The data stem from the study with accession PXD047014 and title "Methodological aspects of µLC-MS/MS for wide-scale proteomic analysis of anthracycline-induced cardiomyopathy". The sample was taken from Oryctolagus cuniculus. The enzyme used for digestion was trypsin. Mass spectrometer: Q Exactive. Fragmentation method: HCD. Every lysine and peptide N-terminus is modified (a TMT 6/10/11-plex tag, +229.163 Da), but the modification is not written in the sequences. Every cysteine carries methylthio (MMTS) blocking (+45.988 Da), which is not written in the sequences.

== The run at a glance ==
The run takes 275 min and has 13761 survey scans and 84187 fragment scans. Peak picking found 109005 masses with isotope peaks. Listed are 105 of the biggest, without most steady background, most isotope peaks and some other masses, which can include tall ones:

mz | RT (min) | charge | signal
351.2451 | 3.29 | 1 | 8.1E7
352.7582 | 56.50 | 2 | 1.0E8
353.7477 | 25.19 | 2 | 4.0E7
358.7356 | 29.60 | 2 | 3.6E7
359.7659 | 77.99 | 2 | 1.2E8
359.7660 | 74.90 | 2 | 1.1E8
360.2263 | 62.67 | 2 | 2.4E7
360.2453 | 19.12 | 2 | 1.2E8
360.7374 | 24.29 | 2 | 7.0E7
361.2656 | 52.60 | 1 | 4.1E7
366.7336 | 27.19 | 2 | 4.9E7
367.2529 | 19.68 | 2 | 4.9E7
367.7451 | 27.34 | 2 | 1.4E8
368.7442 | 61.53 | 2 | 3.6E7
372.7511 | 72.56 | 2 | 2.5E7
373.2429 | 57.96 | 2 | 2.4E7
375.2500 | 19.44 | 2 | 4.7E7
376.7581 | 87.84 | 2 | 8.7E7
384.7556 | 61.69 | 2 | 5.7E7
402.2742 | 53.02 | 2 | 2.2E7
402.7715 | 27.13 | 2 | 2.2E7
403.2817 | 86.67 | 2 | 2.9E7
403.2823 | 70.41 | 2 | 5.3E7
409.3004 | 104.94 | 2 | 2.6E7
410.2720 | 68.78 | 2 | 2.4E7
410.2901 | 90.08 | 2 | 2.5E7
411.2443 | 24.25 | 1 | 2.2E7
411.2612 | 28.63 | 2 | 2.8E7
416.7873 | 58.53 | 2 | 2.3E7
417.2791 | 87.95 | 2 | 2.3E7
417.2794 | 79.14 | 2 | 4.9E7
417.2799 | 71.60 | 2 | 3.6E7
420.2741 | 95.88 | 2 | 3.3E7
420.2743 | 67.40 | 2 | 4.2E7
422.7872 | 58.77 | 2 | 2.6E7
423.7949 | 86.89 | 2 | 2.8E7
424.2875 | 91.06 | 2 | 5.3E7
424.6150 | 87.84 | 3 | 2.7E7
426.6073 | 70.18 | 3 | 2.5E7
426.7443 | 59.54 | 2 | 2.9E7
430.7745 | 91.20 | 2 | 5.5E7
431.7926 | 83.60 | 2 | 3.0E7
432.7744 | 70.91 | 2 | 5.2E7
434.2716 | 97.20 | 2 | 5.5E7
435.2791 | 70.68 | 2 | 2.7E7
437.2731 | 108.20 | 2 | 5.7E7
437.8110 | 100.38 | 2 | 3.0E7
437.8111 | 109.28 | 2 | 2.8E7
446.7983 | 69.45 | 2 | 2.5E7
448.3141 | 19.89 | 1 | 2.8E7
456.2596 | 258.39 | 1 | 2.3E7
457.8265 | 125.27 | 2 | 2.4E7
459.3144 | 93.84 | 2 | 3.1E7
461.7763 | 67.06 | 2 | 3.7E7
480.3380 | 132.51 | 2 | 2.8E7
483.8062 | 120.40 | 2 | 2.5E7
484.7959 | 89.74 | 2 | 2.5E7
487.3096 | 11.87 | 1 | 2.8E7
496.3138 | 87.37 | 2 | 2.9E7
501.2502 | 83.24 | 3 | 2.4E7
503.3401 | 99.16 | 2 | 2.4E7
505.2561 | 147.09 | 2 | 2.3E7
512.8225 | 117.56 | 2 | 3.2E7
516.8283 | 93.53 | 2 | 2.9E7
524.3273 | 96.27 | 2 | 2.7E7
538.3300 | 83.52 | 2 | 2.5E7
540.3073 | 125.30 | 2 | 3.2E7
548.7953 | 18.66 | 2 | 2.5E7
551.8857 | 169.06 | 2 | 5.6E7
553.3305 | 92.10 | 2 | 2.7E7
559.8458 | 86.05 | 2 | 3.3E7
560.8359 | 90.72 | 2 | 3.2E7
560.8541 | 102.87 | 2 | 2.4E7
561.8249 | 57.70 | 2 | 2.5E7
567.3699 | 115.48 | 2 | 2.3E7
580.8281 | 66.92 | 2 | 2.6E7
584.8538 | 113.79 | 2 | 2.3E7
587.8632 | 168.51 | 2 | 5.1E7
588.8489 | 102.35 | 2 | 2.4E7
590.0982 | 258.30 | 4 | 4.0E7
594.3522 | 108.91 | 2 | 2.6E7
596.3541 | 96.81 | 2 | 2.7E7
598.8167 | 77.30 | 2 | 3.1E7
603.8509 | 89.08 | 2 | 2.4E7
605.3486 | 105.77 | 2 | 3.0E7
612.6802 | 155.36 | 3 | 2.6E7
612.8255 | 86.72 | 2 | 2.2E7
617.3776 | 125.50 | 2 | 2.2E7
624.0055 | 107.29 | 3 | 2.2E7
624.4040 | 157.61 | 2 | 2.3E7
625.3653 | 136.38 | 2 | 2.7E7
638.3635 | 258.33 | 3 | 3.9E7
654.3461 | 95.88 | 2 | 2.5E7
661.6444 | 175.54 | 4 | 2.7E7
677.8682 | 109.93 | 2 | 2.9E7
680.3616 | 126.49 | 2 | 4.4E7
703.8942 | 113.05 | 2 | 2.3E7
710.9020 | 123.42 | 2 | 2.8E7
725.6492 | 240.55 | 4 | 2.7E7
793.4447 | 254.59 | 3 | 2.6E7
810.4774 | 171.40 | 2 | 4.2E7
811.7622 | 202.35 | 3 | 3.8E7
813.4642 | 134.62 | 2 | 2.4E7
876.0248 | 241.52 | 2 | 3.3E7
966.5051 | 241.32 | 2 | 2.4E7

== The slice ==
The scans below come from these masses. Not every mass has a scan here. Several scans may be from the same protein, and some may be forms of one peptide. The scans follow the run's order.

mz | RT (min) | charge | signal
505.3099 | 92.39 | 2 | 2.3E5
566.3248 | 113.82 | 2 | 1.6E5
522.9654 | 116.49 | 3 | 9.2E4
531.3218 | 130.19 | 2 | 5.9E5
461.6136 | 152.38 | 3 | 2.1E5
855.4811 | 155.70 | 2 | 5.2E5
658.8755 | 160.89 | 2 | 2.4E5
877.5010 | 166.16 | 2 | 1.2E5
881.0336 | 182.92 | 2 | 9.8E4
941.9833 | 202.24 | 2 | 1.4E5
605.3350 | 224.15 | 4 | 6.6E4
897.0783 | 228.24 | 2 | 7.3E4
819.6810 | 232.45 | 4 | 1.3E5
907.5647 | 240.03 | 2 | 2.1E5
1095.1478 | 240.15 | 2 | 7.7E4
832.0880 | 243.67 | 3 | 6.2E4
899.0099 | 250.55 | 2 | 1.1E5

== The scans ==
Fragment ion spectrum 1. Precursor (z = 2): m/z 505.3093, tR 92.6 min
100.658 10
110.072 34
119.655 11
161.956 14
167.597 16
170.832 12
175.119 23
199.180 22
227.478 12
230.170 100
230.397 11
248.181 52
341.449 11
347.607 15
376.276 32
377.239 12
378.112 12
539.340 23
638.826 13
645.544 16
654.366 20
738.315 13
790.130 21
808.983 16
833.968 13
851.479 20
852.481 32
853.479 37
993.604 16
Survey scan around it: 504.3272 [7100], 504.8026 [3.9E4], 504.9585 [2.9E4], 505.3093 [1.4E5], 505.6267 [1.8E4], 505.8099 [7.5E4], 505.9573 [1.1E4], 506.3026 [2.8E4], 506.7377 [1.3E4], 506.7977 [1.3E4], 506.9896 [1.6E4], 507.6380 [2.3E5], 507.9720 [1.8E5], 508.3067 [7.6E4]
Best candidate: not identified

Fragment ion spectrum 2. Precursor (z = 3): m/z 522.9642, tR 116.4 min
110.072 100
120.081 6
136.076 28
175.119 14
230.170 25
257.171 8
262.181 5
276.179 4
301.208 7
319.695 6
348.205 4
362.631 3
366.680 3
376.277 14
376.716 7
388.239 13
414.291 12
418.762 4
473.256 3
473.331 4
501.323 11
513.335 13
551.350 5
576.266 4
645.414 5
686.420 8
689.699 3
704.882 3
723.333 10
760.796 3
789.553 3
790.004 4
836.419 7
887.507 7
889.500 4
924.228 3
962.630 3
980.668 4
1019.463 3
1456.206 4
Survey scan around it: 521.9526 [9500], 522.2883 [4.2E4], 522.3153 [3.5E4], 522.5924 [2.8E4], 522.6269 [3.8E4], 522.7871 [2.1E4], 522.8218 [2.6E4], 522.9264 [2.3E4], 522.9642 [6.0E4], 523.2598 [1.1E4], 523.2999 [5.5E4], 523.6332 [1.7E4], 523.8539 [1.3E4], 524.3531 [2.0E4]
Best candidate: ASLHGGEPSTIIR
Conf.: 99%
Matched peaks:
110.072 100 H immonium
120.081 6 unknown
136.076 28 unknown
175.119 14 y1
230.170 25 whole tag
257.171 8 unknown
262.181 5 unknown
276.179 4 unknown
301.208 7 b1
319.695 6 b4++
348.205 4 b5++
362.631 3 unknown
366.680 3 unknown
376.277 14 unknown
376.716 7 b6++
388.239 13 b2
414.291 12 unknown
418.762 4 unknown
473.256 3 unknown
473.331 4 a3
501.323 11 b3
513.335 13 unknown
551.350 5 unknown
576.266 4 unknown
645.414 5 unknown
686.420 8 y6
689.699 3 unknown
704.882 3 unknown
723.333 10 unknown
760.796 3 unknown
789.553 3 unknown
790.004 4 unknown
836.419 7 unknown
887.507 7 unknown
889.500 4 unknown
924.228 3 unknown
962.630 3 unknown
980.668 4 unknown
1019.463 3 unknown
1456.206 4 unknown

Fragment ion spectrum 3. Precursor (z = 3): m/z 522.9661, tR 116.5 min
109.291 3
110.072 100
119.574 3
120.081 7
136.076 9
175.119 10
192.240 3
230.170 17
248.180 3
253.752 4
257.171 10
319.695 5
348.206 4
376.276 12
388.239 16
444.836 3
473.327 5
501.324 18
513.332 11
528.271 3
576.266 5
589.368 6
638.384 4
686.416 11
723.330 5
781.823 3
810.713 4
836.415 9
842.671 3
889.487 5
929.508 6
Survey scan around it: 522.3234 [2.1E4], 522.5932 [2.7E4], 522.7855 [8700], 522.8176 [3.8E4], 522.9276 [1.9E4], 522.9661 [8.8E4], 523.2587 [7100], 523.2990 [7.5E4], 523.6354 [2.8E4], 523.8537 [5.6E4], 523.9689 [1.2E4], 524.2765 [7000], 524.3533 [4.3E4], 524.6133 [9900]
Same precursor as scan 2 and at about the same time. Recurring here: scan 2's b2, b3, b4++, b5++, y1 and y6.
Best candidate: ASLHGGEPSTIIR
Conf.: 99%
Matched peaks:
109.291 3 unknown
110.072 100 H immonium
119.574 3 unknown
120.081 7 unknown
136.076 9 unknown
175.119 10 y1
192.240 3 unknown
230.170 17 whole tag
248.180 3 unknown
253.752 4 unknown
257.171 10 unknown
319.695 5 b4++
348.206 4 b5++
376.276 12 unknown
388.239 16 b2
444.836 3 unknown
473.327 5 a3
501.324 18 b3
513.332 11 unknown
528.271 3 unknown
576.266 5 unknown
589.368 6 y5
638.384 4 b4
686.416 11 y6
723.330 5 unknown
781.823 3 unknown
810.713 4 unknown
836.415 9 unknown
842.671 3 unknown
889.487 5 unknown
929.508 6 y9

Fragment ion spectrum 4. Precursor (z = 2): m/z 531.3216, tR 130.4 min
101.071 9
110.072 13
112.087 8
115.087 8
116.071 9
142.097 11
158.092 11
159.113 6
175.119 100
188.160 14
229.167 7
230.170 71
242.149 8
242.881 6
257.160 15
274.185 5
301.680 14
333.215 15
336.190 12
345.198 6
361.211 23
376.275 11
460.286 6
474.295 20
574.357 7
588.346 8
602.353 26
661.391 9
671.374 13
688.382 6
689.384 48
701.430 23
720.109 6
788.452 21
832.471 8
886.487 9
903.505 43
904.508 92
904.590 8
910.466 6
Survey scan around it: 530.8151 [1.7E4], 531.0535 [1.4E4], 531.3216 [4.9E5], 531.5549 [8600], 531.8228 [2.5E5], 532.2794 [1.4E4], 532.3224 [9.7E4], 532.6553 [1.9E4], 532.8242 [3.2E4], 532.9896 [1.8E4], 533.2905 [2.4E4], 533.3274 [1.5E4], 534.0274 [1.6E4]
Best candidate: MIQVVSR
Conf.: 70%
Could also be: MIQVSVR 25%
Two adjacent residues could be the other way round.
Matched peaks under the best match:
101.071 9 Q immonium
110.072 13 unknown
112.087 8 R-NH3 immonium
115.087 8 unknown
116.071 9 unknown
142.097 11 unknown
158.092 11 y1-NH3
159.113 6 unknown
175.119 100 y1
188.160 14 unknown
229.167 7 unknown
230.170 71 whole tag
242.149 8 unknown
242.881 6 unknown
257.160 15 unknown
274.185 5 unknown
301.680 14 unknown
333.215 15 a1
336.190 12 unknown
345.198 6 unknown
361.211 23 b1
376.275 11 unknown
460.286 6 y4
474.295 20 b2
574.357 7 a3
588.346 8 y5
602.353 26 b3
661.391 9 unknown
671.374 13 unknown
688.382 6 unknown
689.384 48 unknown
701.430 23 unknown
720.109 6 unknown
788.452 21 unknown
832.471 8 unknown
886.487 9 unknown
903.505 43 unknown
904.508 92 unknown
904.590 8 unknown
910.466 6 unknown

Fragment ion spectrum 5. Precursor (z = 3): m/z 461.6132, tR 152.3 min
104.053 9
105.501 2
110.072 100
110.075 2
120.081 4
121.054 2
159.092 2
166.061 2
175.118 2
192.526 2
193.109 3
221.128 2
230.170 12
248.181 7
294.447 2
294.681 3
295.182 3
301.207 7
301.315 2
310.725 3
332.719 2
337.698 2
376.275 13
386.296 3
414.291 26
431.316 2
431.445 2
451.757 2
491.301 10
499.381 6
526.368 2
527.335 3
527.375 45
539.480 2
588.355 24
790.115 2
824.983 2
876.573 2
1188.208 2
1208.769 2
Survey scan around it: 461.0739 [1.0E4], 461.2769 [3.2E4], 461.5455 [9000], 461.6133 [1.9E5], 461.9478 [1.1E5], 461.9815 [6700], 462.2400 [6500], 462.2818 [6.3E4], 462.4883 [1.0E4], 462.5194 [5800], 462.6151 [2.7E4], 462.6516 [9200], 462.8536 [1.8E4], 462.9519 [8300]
Best candidate: ALLHMPDK
Conf.: 99%
Matched peaks:
104.053 9 M immonium
105.501 2 unknown
110.072 100 H immonium
110.075 2 unknown
120.081 4 unknown
121.054 2 unknown
159.092 2 unknown
166.061 2 unknown
175.118 2 unknown
192.526 2 unknown
193.109 3 unknown
221.128 2 unknown
230.170 12 whole tag
248.181 7 unknown
294.447 2 unknown
294.681 3 y3++
295.182 3 unknown
301.207 7 b1
301.315 2 unknown
310.725 3 unknown
332.719 2 b4++
337.698 2 unknown
376.275 13 y1
386.296 3 a2
414.291 26 b2
431.316 2 unknown
431.445 2 unknown
451.757 2 unknown
491.301 10 y2
499.381 6 a3
526.368 2 unknown
527.335 3 unknown
527.375 45 b3
539.480 2 unknown
588.355 24 y3
790.115 2 unknown
824.983 2 unknown
876.573 2 unknown
1188.208 2 unknown
1208.769 2 unknown

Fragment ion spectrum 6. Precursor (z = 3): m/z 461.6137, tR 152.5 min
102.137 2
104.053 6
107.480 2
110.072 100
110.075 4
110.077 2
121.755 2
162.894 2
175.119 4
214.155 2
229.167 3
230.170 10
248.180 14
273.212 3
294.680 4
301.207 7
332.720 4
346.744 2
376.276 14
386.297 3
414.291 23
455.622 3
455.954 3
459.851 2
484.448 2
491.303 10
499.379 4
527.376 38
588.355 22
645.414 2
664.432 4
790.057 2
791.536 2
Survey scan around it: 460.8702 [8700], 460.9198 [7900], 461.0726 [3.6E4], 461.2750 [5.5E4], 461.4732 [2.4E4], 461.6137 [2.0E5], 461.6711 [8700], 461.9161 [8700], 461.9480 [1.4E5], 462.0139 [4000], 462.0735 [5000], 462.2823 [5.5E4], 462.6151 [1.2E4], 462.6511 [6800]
The same precursor as scan 5 and at about the same time. Shared peaks include scan 5's b1, b2, b3, b4++, y1, y2, y3 and y3++.
Best candidate: ALLHMPDK
Conf.: 99%
Matched peaks:
102.137 2 unknown
104.053 6 M immonium
107.480 2 unknown
110.072 100 H immonium
110.075 4 unknown
110.077 2 unknown
121.755 2 unknown
162.894 2 unknown
175.119 4 unknown
214.155 2 unknown
229.167 3 unknown
230.170 10 whole tag
248.180 14 unknown
273.212 3 a1
294.680 4 y3++
301.207 7 b1
332.720 4 b4++
346.744 2 unknown
376.276 14 y1
386.297 3 a2
414.291 23 b2
455.622 3 unknown
455.954 3 unknown
459.851 2 unknown
484.448 2 unknown
491.303 10 y2
499.379 4 a3
527.376 38 b3
588.355 22 y3
645.414 2 unknown
664.432 4 b4
790.057 2 unknown
791.536 2 unknown

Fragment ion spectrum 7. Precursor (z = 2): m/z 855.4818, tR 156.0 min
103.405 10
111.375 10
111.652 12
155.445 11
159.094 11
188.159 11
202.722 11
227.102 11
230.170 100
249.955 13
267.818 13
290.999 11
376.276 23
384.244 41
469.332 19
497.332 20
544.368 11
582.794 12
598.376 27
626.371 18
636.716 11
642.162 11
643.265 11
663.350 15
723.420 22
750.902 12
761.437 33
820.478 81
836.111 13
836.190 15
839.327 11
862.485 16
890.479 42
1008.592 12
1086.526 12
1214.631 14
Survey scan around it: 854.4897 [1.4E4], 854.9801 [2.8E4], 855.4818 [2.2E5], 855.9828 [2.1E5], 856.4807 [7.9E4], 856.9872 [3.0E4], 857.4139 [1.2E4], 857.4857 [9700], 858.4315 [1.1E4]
Best candidate: unassigned

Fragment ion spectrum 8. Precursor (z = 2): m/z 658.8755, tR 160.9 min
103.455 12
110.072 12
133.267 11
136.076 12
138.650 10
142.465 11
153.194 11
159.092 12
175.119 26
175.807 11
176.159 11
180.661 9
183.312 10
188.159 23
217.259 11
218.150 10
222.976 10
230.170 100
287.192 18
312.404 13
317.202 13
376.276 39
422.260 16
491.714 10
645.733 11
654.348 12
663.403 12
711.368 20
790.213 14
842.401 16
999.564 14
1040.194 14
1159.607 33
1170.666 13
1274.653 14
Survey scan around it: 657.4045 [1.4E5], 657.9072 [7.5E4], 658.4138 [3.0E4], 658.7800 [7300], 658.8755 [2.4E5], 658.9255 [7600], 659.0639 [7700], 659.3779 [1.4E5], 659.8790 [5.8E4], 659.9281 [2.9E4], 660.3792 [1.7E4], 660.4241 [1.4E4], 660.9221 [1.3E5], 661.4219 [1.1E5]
Best candidate: GYGFGMVK
Conf.: 80%
Matched peaks:
103.455 12 unknown
110.072 12 unknown
133.267 11 unknown
136.076 12 Y immonium
138.650 10 unknown
142.465 11 unknown
153.194 11 unknown
159.092 12 unknown
175.119 26 unknown
175.807 11 unknown
176.159 11 unknown
180.661 9 unknown
183.312 10 unknown
188.159 23 unknown
217.259 11 unknown
218.150 10 unknown
222.976 10 unknown
230.170 100 whole tag
287.192 18 b1
312.404 13 unknown
317.202 13 unknown
376.276 39 y1
422.260 16 a2
491.714 10 unknown
645.733 11 unknown
654.348 12 b4
663.403 12 y4
711.368 20 b5
790.213 14 unknown
842.401 16 b6
999.564 14 unknown
1040.194 14 unknown
1159.607 33 unknown
1170.666 13 unknown
1274.653 14 unknown

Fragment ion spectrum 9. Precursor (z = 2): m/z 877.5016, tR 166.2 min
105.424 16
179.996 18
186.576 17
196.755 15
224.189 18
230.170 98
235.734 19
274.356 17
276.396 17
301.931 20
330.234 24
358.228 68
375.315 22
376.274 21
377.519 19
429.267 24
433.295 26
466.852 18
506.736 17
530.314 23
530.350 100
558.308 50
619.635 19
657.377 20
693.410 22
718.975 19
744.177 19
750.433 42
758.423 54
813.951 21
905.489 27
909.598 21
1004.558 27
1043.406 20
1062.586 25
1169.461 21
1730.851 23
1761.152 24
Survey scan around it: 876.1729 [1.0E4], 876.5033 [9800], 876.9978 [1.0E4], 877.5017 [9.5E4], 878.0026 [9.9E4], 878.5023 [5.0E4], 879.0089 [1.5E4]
Best candidate: QAEVTFVGYPGK
Conf.: 99%
Matched peaks:
105.424 16 unknown
179.996 18 unknown
186.576 17 unknown
196.755 15 unknown
224.189 18 unknown
230.170 98 whole tag
235.734 19 unknown
274.356 17 unknown
276.396 17 unknown
301.931 20 unknown
330.234 24 a1
358.228 68 b1
375.315 22 unknown
376.274 21 y1
377.519 19 unknown
429.267 24 b2
433.295 26 y2
466.852 18 unknown
506.736 17 unknown
530.314 23 a3
530.350 100 y3
558.308 50 b3
619.635 19 unknown
657.377 20 b4
693.410 22 y4
718.975 19 unknown
744.177 19 unknown
750.433 42 y5
758.423 54 b5
813.951 21 unknown
905.489 27 b6
909.598 21 unknown
1004.558 27 b7
1043.406 20 unknown
1062.586 25 unknown
1169.461 21 unknown
1730.851 23 unknown
1761.152 24 unknown

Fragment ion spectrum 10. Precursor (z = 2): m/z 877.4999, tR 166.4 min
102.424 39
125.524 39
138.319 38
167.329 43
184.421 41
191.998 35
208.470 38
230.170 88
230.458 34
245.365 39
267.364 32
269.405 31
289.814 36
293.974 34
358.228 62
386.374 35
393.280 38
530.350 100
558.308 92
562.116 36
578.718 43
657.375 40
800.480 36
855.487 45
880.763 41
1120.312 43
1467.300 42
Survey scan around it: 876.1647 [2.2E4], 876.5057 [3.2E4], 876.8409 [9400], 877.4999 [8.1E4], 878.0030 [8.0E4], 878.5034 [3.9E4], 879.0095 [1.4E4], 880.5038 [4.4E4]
Same precursor as scan 9 and at about the same time. Recurring here: scan 9's b1, b3, b4 and y3.
Best candidate: QAEVTFVGYPGK
Conf.: 90%
Matched peaks:
102.424 39 unknown
125.524 39 unknown
138.319 38 unknown
167.329 43 unknown
184.421 41 unknown
191.998 35 unknown
208.470 38 unknown
230.170 88 whole tag
230.458 34 unknown
245.365 39 unknown
267.364 32 unknown
269.405 31 unknown
289.814 36 unknown
293.974 34 unknown
358.228 62 b1
386.374 35 unknown
393.280 38 unknown
530.350 100 y3
558.308 92 b3
562.116 36 unknown
578.718 43 unknown
657.375 40 b4
800.480 36 unknown
855.487 45 unknown
880.763 41 unknown
1120.312 43 unknown
1467.300 42 unknown

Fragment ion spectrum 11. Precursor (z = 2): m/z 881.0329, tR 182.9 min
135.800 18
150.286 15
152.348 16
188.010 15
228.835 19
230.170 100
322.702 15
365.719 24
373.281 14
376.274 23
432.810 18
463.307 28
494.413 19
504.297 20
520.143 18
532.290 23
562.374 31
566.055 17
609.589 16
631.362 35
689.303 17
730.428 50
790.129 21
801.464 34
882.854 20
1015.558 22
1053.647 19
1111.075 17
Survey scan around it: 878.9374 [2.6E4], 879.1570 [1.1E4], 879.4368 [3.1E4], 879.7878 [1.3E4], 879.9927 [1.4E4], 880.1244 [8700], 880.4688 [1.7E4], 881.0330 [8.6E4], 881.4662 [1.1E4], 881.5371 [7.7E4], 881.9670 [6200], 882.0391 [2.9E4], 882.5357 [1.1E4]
Best candidate: TNSVVAVDLAVSK
Conf.: 99%
Matched peaks:
135.800 18 unknown
150.286 15 unknown
152.348 16 unknown
188.010 15 unknown
228.835 19 unknown
230.170 100 whole tag
322.702 15 unknown
365.719 24 unknown
373.281 14 unknown
376.274 23 y1
432.810 18 unknown
463.307 28 y2
494.413 19 unknown
504.297 20 a3
520.143 18 unknown
532.290 23 b3
562.374 31 y3
566.055 17 unknown
609.589 16 unknown
631.362 35 b4
689.303 17 unknown
730.428 50 b5
790.129 21 unknown
801.464 34 b6
882.854 20 unknown
1015.558 22 b8
1053.647 19 unknown
1111.075 17 unknown

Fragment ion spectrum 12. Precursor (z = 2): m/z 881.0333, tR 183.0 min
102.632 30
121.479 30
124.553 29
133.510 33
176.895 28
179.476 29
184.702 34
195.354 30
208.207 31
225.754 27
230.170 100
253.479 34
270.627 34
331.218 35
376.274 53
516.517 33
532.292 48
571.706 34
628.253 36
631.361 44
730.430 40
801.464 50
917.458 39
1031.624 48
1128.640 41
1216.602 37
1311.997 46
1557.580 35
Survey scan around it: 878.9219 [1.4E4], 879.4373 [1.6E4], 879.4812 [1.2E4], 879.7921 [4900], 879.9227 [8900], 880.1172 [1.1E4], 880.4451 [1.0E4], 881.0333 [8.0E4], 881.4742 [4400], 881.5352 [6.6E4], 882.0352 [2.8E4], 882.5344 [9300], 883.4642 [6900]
The same precursor as scan 11 and at about the same time. The peaks in common include that scan's b3, b4, b5, b6 and y1.
Best candidate: TNSVVAVDLAVSK
Conf.: 99%
Matched peaks:
102.632 30 unknown
121.479 30 unknown
124.553 29 unknown
133.510 33 unknown
176.895 28 unknown
179.476 29 unknown
184.702 34 unknown
195.354 30 unknown
208.207 31 unknown
225.754 27 unknown
230.170 100 whole tag
253.479 34 unknown
270.627 34 unknown
331.218 35 b1
376.274 53 y1
516.517 33 unknown
532.292 48 b3
571.706 34 unknown
628.253 36 unknown
631.361 44 b4
730.430 40 b5
801.464 50 b6
917.458 39 unknown
1031.624 48 y8
1128.640 41 b9
1216.602 37 unknown
1311.997 46 unknown
1557.580 35 unknown

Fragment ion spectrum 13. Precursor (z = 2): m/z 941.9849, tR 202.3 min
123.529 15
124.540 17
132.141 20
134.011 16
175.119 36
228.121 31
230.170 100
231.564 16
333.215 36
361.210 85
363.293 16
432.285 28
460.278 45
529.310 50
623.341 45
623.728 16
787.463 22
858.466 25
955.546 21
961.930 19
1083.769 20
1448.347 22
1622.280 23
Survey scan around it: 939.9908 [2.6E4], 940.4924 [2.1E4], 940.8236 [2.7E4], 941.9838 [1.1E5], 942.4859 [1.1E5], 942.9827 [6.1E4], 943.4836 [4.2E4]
Best candidate: MVYWTDISEPSIGR
Conf.: 90%
Matched peaks:
123.529 15 unknown
124.540 17 unknown
132.141 20 unknown
134.011 16 unknown
175.119 36 y1
228.121 31 unknown
230.170 100 whole tag
231.564 16 unknown
333.215 36 a1
361.210 85 b1
363.293 16 unknown
432.285 28 a2
460.278 45 b2
529.310 50 y5
623.341 45 b3
623.728 16 unknown
787.463 22 unknown
858.466 25 y8
955.546 21 unknown
961.930 19 unknown
1083.769 20 unknown
1448.347 22 unknown
1622.280 23 unknown

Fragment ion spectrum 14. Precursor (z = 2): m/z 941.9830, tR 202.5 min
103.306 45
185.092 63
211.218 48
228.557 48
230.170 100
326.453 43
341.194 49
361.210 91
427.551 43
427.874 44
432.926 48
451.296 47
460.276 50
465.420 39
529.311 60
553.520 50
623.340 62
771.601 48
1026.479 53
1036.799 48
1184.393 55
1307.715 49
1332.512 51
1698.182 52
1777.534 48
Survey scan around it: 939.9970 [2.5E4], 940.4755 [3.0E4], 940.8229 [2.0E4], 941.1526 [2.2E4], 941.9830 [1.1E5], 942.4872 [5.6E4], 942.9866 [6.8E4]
The same precursor as scan 13 and at about the same time. Shared peaks include scan 13's b1, b2, b3 and y5.
Best candidate: MVYWTDISEPSIGR
Conf.: 90%
Matched peaks:
103.306 45 unknown
185.092 63 unknown
211.218 48 unknown
228.557 48 unknown
230.170 100 whole tag
326.453 43 unknown
341.194 49 unknown
361.210 91 b1
427.551 43 unknown
427.874 44 unknown
432.926 48 unknown
451.296 47 unknown
460.276 50 b2
465.420 39 unknown
529.311 60 y5
553.520 50 unknown
623.340 62 b3
771.601 48 unknown
1026.479 53 unknown
1036.799 48 unknown
1184.393 55 unknown
1307.715 49 unknown
1332.512 51 unknown
1698.182 52 unknown
1777.534 48 unknown

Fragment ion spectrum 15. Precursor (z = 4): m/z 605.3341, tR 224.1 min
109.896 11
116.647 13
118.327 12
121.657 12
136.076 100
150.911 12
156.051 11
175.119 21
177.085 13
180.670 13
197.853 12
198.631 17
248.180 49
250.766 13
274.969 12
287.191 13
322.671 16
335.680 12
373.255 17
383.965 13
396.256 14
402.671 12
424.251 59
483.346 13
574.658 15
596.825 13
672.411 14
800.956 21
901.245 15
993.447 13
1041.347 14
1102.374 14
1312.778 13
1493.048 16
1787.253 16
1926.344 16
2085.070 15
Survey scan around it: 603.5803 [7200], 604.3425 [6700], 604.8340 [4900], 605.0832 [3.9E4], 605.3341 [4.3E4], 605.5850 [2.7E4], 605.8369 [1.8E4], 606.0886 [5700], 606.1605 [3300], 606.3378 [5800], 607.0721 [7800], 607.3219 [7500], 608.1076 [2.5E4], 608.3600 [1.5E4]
Best candidate: unknown

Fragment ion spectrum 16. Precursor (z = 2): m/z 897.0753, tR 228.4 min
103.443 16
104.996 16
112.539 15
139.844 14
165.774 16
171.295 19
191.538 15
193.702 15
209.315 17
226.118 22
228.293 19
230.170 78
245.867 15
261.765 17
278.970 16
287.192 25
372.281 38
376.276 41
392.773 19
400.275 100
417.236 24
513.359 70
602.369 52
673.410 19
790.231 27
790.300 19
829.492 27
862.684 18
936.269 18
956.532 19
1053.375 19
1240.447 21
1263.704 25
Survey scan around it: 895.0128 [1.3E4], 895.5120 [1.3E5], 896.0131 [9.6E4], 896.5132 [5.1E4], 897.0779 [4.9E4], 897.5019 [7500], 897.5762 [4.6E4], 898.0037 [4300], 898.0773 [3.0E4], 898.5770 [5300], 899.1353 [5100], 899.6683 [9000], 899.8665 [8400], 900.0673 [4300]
Best candidate: GLIPQLIGVAPEK
Conf.: 50%
Could also be: GLLPQLLGVAPEK 15%
Mass alone cannot separate the I and L versions.
Matched peaks under the best match:
103.443 16 unknown
104.996 16 unknown
112.539 15 unknown
139.844 14 unknown
165.774 16 unknown
171.295 19 unknown
191.538 15 unknown
193.702 15 unknown
209.315 17 unknown
226.118 22 int PQ
228.293 19 unknown
230.170 78 whole tag
245.867 15 unknown
261.765 17 unknown
278.970 16 unknown
287.192 25 b1
372.281 38 a2
376.276 41 y1
392.773 19 unknown
400.275 100 b2
417.236 24 unknown
513.359 70 b3
602.369 52 y3
673.410 19 y4
790.231 27 unknown
790.300 19 unknown
829.492 27 y6
862.684 18 unknown
936.269 18 unknown
956.532 19 unknown
1053.375 19 unknown
1240.447 21 unknown
1263.704 25 unknown

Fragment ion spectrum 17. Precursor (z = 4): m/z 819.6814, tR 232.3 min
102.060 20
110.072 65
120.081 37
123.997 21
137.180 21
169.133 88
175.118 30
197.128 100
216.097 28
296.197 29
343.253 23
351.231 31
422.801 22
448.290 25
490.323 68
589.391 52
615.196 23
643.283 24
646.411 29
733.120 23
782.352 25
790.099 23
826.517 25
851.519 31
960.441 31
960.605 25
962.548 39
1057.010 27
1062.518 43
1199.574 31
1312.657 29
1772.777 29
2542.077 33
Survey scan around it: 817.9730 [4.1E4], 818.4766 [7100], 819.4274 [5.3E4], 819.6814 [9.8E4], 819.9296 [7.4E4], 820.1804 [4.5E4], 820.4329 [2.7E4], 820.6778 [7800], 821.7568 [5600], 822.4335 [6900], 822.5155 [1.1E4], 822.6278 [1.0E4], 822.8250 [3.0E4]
Best candidate: IFVGTSQVPVVFENTDLHSYVVMNHGR via the M+1 peak
Conf.: 85%
Could also be: IFVGTSQVPVVFEN[Deamidated]TDLHSYVVMNHGR 5%
Deamidation and a 13C precursor both add about 1 Da.
Matched peaks under the best match:
102.060 20 unknown
110.072 65 H immonium
120.081 37 F immonium
123.997 21 unknown
137.180 21 unknown
169.133 88 unknown
175.118 30 y1
197.128 100 unknown
216.097 28 unknown
296.197 29 int VPV
343.253 23 b1
351.231 31 unknown
422.801 22 unknown
448.290 25 unknown
490.323 68 b2
589.391 52 b3
615.196 23 unknown
643.283 24 unknown
646.411 29 b4
733.120 23 unknown
782.352 25 unknown
790.099 23 unknown
826.517 25 unknown
851.519 31 unknown
960.441 31 unknown
960.605 25 unknown
962.548 39 b7
1057.010 27 unknown
1062.518 43 y9
1199.574 31 y10
1312.657 29 y11
1772.777 29 unknown
2542.077 33 unknown

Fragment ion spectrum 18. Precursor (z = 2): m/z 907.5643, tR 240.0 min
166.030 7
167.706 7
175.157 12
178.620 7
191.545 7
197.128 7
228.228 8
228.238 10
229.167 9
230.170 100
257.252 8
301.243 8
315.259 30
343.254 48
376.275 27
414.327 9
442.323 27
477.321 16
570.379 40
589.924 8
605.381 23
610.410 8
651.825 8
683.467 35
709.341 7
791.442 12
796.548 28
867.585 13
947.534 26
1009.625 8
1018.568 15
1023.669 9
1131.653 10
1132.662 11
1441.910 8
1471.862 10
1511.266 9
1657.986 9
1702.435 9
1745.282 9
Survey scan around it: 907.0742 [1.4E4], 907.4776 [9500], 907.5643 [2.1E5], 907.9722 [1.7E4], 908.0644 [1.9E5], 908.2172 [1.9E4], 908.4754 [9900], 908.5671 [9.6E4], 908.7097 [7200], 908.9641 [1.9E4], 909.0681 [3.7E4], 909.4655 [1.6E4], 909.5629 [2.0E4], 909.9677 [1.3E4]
Best candidate: IVQLLAGVADQTK
Conf.: 99%
Matched peaks:
166.030 7 unknown
167.706 7 unknown
175.157 12 unknown
178.620 7 unknown
191.545 7 unknown
197.128 7 unknown
228.228 8 unknown
228.238 10 unknown
229.167 9 unknown
230.170 100 whole tag
257.252 8 unknown
301.243 8 unknown
315.259 30 a1
343.254 48 b1
376.275 27 y1
414.327 9 a2
442.323 27 b2
477.321 16 y2
570.379 40 b3
589.924 8 unknown
605.381 23 y3
610.410 8 unknown
651.825 8 unknown
683.467 35 b4
709.341 7 unknown
791.442 12 y5
796.548 28 b5
867.585 13 b6
947.534 26 y7
1009.625 8 unknown
1018.568 15 y8
1023.669 9 b8
1131.653 10 y9
1132.662 11 y9 iso1
1441.910 8 unknown
1471.862 10 y12
1511.266 9 unknown
1657.986 9 unknown
1702.435 9 unknown
1745.282 9 unknown

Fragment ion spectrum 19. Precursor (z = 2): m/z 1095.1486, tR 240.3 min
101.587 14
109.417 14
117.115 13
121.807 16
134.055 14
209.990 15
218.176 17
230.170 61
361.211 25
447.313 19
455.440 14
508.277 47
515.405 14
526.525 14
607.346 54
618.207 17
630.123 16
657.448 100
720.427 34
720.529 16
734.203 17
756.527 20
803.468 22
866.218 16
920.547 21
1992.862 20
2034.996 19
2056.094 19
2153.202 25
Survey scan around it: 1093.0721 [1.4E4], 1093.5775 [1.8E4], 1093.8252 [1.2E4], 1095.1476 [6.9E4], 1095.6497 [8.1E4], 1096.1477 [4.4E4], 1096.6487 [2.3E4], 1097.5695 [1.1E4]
Best candidate: MFVLTVAAENQVPLAK
Conf.: 99%
Matched peaks:
101.587 14 unknown
109.417 14 unknown
117.115 13 unknown
121.807 16 unknown
134.055 14 unknown
209.990 15 unknown
218.176 17 unknown
230.170 61 whole tag
361.211 25 b1
447.313 19 y2
455.440 14 unknown
508.277 47 b2
515.405 14 unknown
526.525 14 unknown
607.346 54 b3
618.207 17 unknown
630.123 16 unknown
657.448 100 y4
720.427 34 b4
720.529 16 unknown
734.203 17 unknown
756.527 20 y5
803.468 22 b5-H2O
866.218 16 unknown
920.547 21 b6
1992.862 20 unknown
2034.996 19 unknown
2056.094 19 unknown
2153.202 25 unknown

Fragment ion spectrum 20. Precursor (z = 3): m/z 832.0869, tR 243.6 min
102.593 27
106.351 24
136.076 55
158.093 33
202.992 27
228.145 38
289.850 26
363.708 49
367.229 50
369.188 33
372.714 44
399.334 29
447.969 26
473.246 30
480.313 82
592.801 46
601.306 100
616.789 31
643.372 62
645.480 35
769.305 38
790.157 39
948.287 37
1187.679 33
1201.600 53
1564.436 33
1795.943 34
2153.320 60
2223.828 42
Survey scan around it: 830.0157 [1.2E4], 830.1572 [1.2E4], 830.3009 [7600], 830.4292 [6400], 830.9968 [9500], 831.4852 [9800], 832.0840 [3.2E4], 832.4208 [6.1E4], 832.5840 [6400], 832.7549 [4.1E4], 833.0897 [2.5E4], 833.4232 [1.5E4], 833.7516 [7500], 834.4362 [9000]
Best candidate: HLYTLDGGDIINALCFSPNR
Conf.: 90%
Matched peaks:
102.593 27 unknown
106.351 24 unknown
136.076 55 Y immonium
158.093 33 y1-NH3
202.992 27 unknown
228.145 38 unknown
289.850 26 unknown
363.708 49 b4-H2O++
367.229 50 b1
369.188 33 y3-NH3
372.714 44 b4++
399.334 29 unknown
447.969 26 unknown
473.246 30 y4
480.313 82 b2
592.801 46 unknown
601.306 100 b9++
616.789 31 unknown
643.372 62 b3
645.480 35 unknown
769.305 38 y6
790.157 39 unknown
948.287 37 unknown
1187.679 33 unknown
1201.600 53 b9
1564.436 33 unknown
1795.943 34 unknown
2153.320 60 unknown
2223.828 42 unknown

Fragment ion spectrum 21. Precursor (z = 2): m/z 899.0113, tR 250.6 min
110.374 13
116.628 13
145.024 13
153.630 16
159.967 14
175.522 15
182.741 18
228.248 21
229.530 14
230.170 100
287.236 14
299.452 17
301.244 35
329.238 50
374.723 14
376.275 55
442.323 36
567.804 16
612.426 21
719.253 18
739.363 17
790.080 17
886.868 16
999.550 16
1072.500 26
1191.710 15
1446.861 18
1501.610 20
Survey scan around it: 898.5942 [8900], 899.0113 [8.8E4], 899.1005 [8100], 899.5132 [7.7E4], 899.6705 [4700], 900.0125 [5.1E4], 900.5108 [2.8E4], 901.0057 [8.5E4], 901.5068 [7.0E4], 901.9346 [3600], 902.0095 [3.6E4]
Best candidate: VIIGLAFDCVDK
Conf.: 80%
Matched peaks:
110.374 13 unknown
116.628 13 unknown
145.024 13 unknown
153.630 16 unknown
159.967 14 unknown
175.522 15 unknown
182.741 18 unknown
228.248 21 unknown
229.530 14 unknown
230.170 100 whole tag
287.236 14 unknown
299.452 17 unknown
301.244 35 a1
329.238 50 b1
374.723 14 unknown
376.275 55 y1
442.323 36 b2
567.804 16 unknown
612.426 21 b4
719.253 18 unknown
739.363 17 y4
790.080 17 unknown
886.868 16 unknown
999.550 16 unknown
1072.500 26 y7
1191.710 15 unknown
1446.861 18 unknown
1501.610 20 unknown

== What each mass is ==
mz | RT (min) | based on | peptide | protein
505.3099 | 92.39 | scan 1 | unknown | -
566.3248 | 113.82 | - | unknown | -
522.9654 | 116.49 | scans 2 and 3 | ASLHGGEPSTIIR | Uncharacterized protein (A0A5F9D681)
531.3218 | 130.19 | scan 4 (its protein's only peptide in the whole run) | MIQVVSR (uncertain) | AOX1, if the peptide is right (rests on one peptide)
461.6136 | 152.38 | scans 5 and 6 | ALLHMPDK | Uncharacterized protein (A0A5F9D681)
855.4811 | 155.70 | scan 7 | unknown | -
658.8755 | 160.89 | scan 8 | GYGFGMVK (uncertain) | VDAC3, if the peptide is right
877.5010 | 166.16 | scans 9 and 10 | QAEVTFVGYPGK | Uncharacterized protein (A0A5F9D681)
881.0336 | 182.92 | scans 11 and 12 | TNSVVAVDLAVSK | Uncharacterized protein (A0A5F9D681)
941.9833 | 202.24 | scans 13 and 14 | MVYWTDISEPSIGR | Uncharacterized protein (A0A5F9D681)
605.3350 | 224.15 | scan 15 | unknown | -
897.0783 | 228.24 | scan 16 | GLIPQLIGVAPEK (only a guess) | SLC25A12, if the peptide is right
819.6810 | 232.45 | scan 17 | IFVGTSQVPVVFENTDLHSYVVMNHGR via the M+1 peak | Uncharacterized protein (A0A5F9D681)
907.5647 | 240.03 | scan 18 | IVQLLAGVADQTK | SLC25A12
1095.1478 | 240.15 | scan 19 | MFVLTVAAENQVPLAK | CDH2
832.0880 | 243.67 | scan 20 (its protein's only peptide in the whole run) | HLYTLDGGDIINALCFSPNR | RACK1 (rests on one peptide)
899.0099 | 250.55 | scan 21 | VIIGLAFDCVDK (uncertain) | Uncharacterized protein (A0A5F9D681), if the peptide is right

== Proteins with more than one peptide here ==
- Scans 2, 3, 5, 6, 9, 10, 11, 12, 13, 14 and 17: 6 peptides of Uncharacterized protein (A0A5F9D681). These scans cover residues 261-287, 338-349, 724-731, 744-770 and 923-935 of its 1000 residues. Scan 21 may belong here too.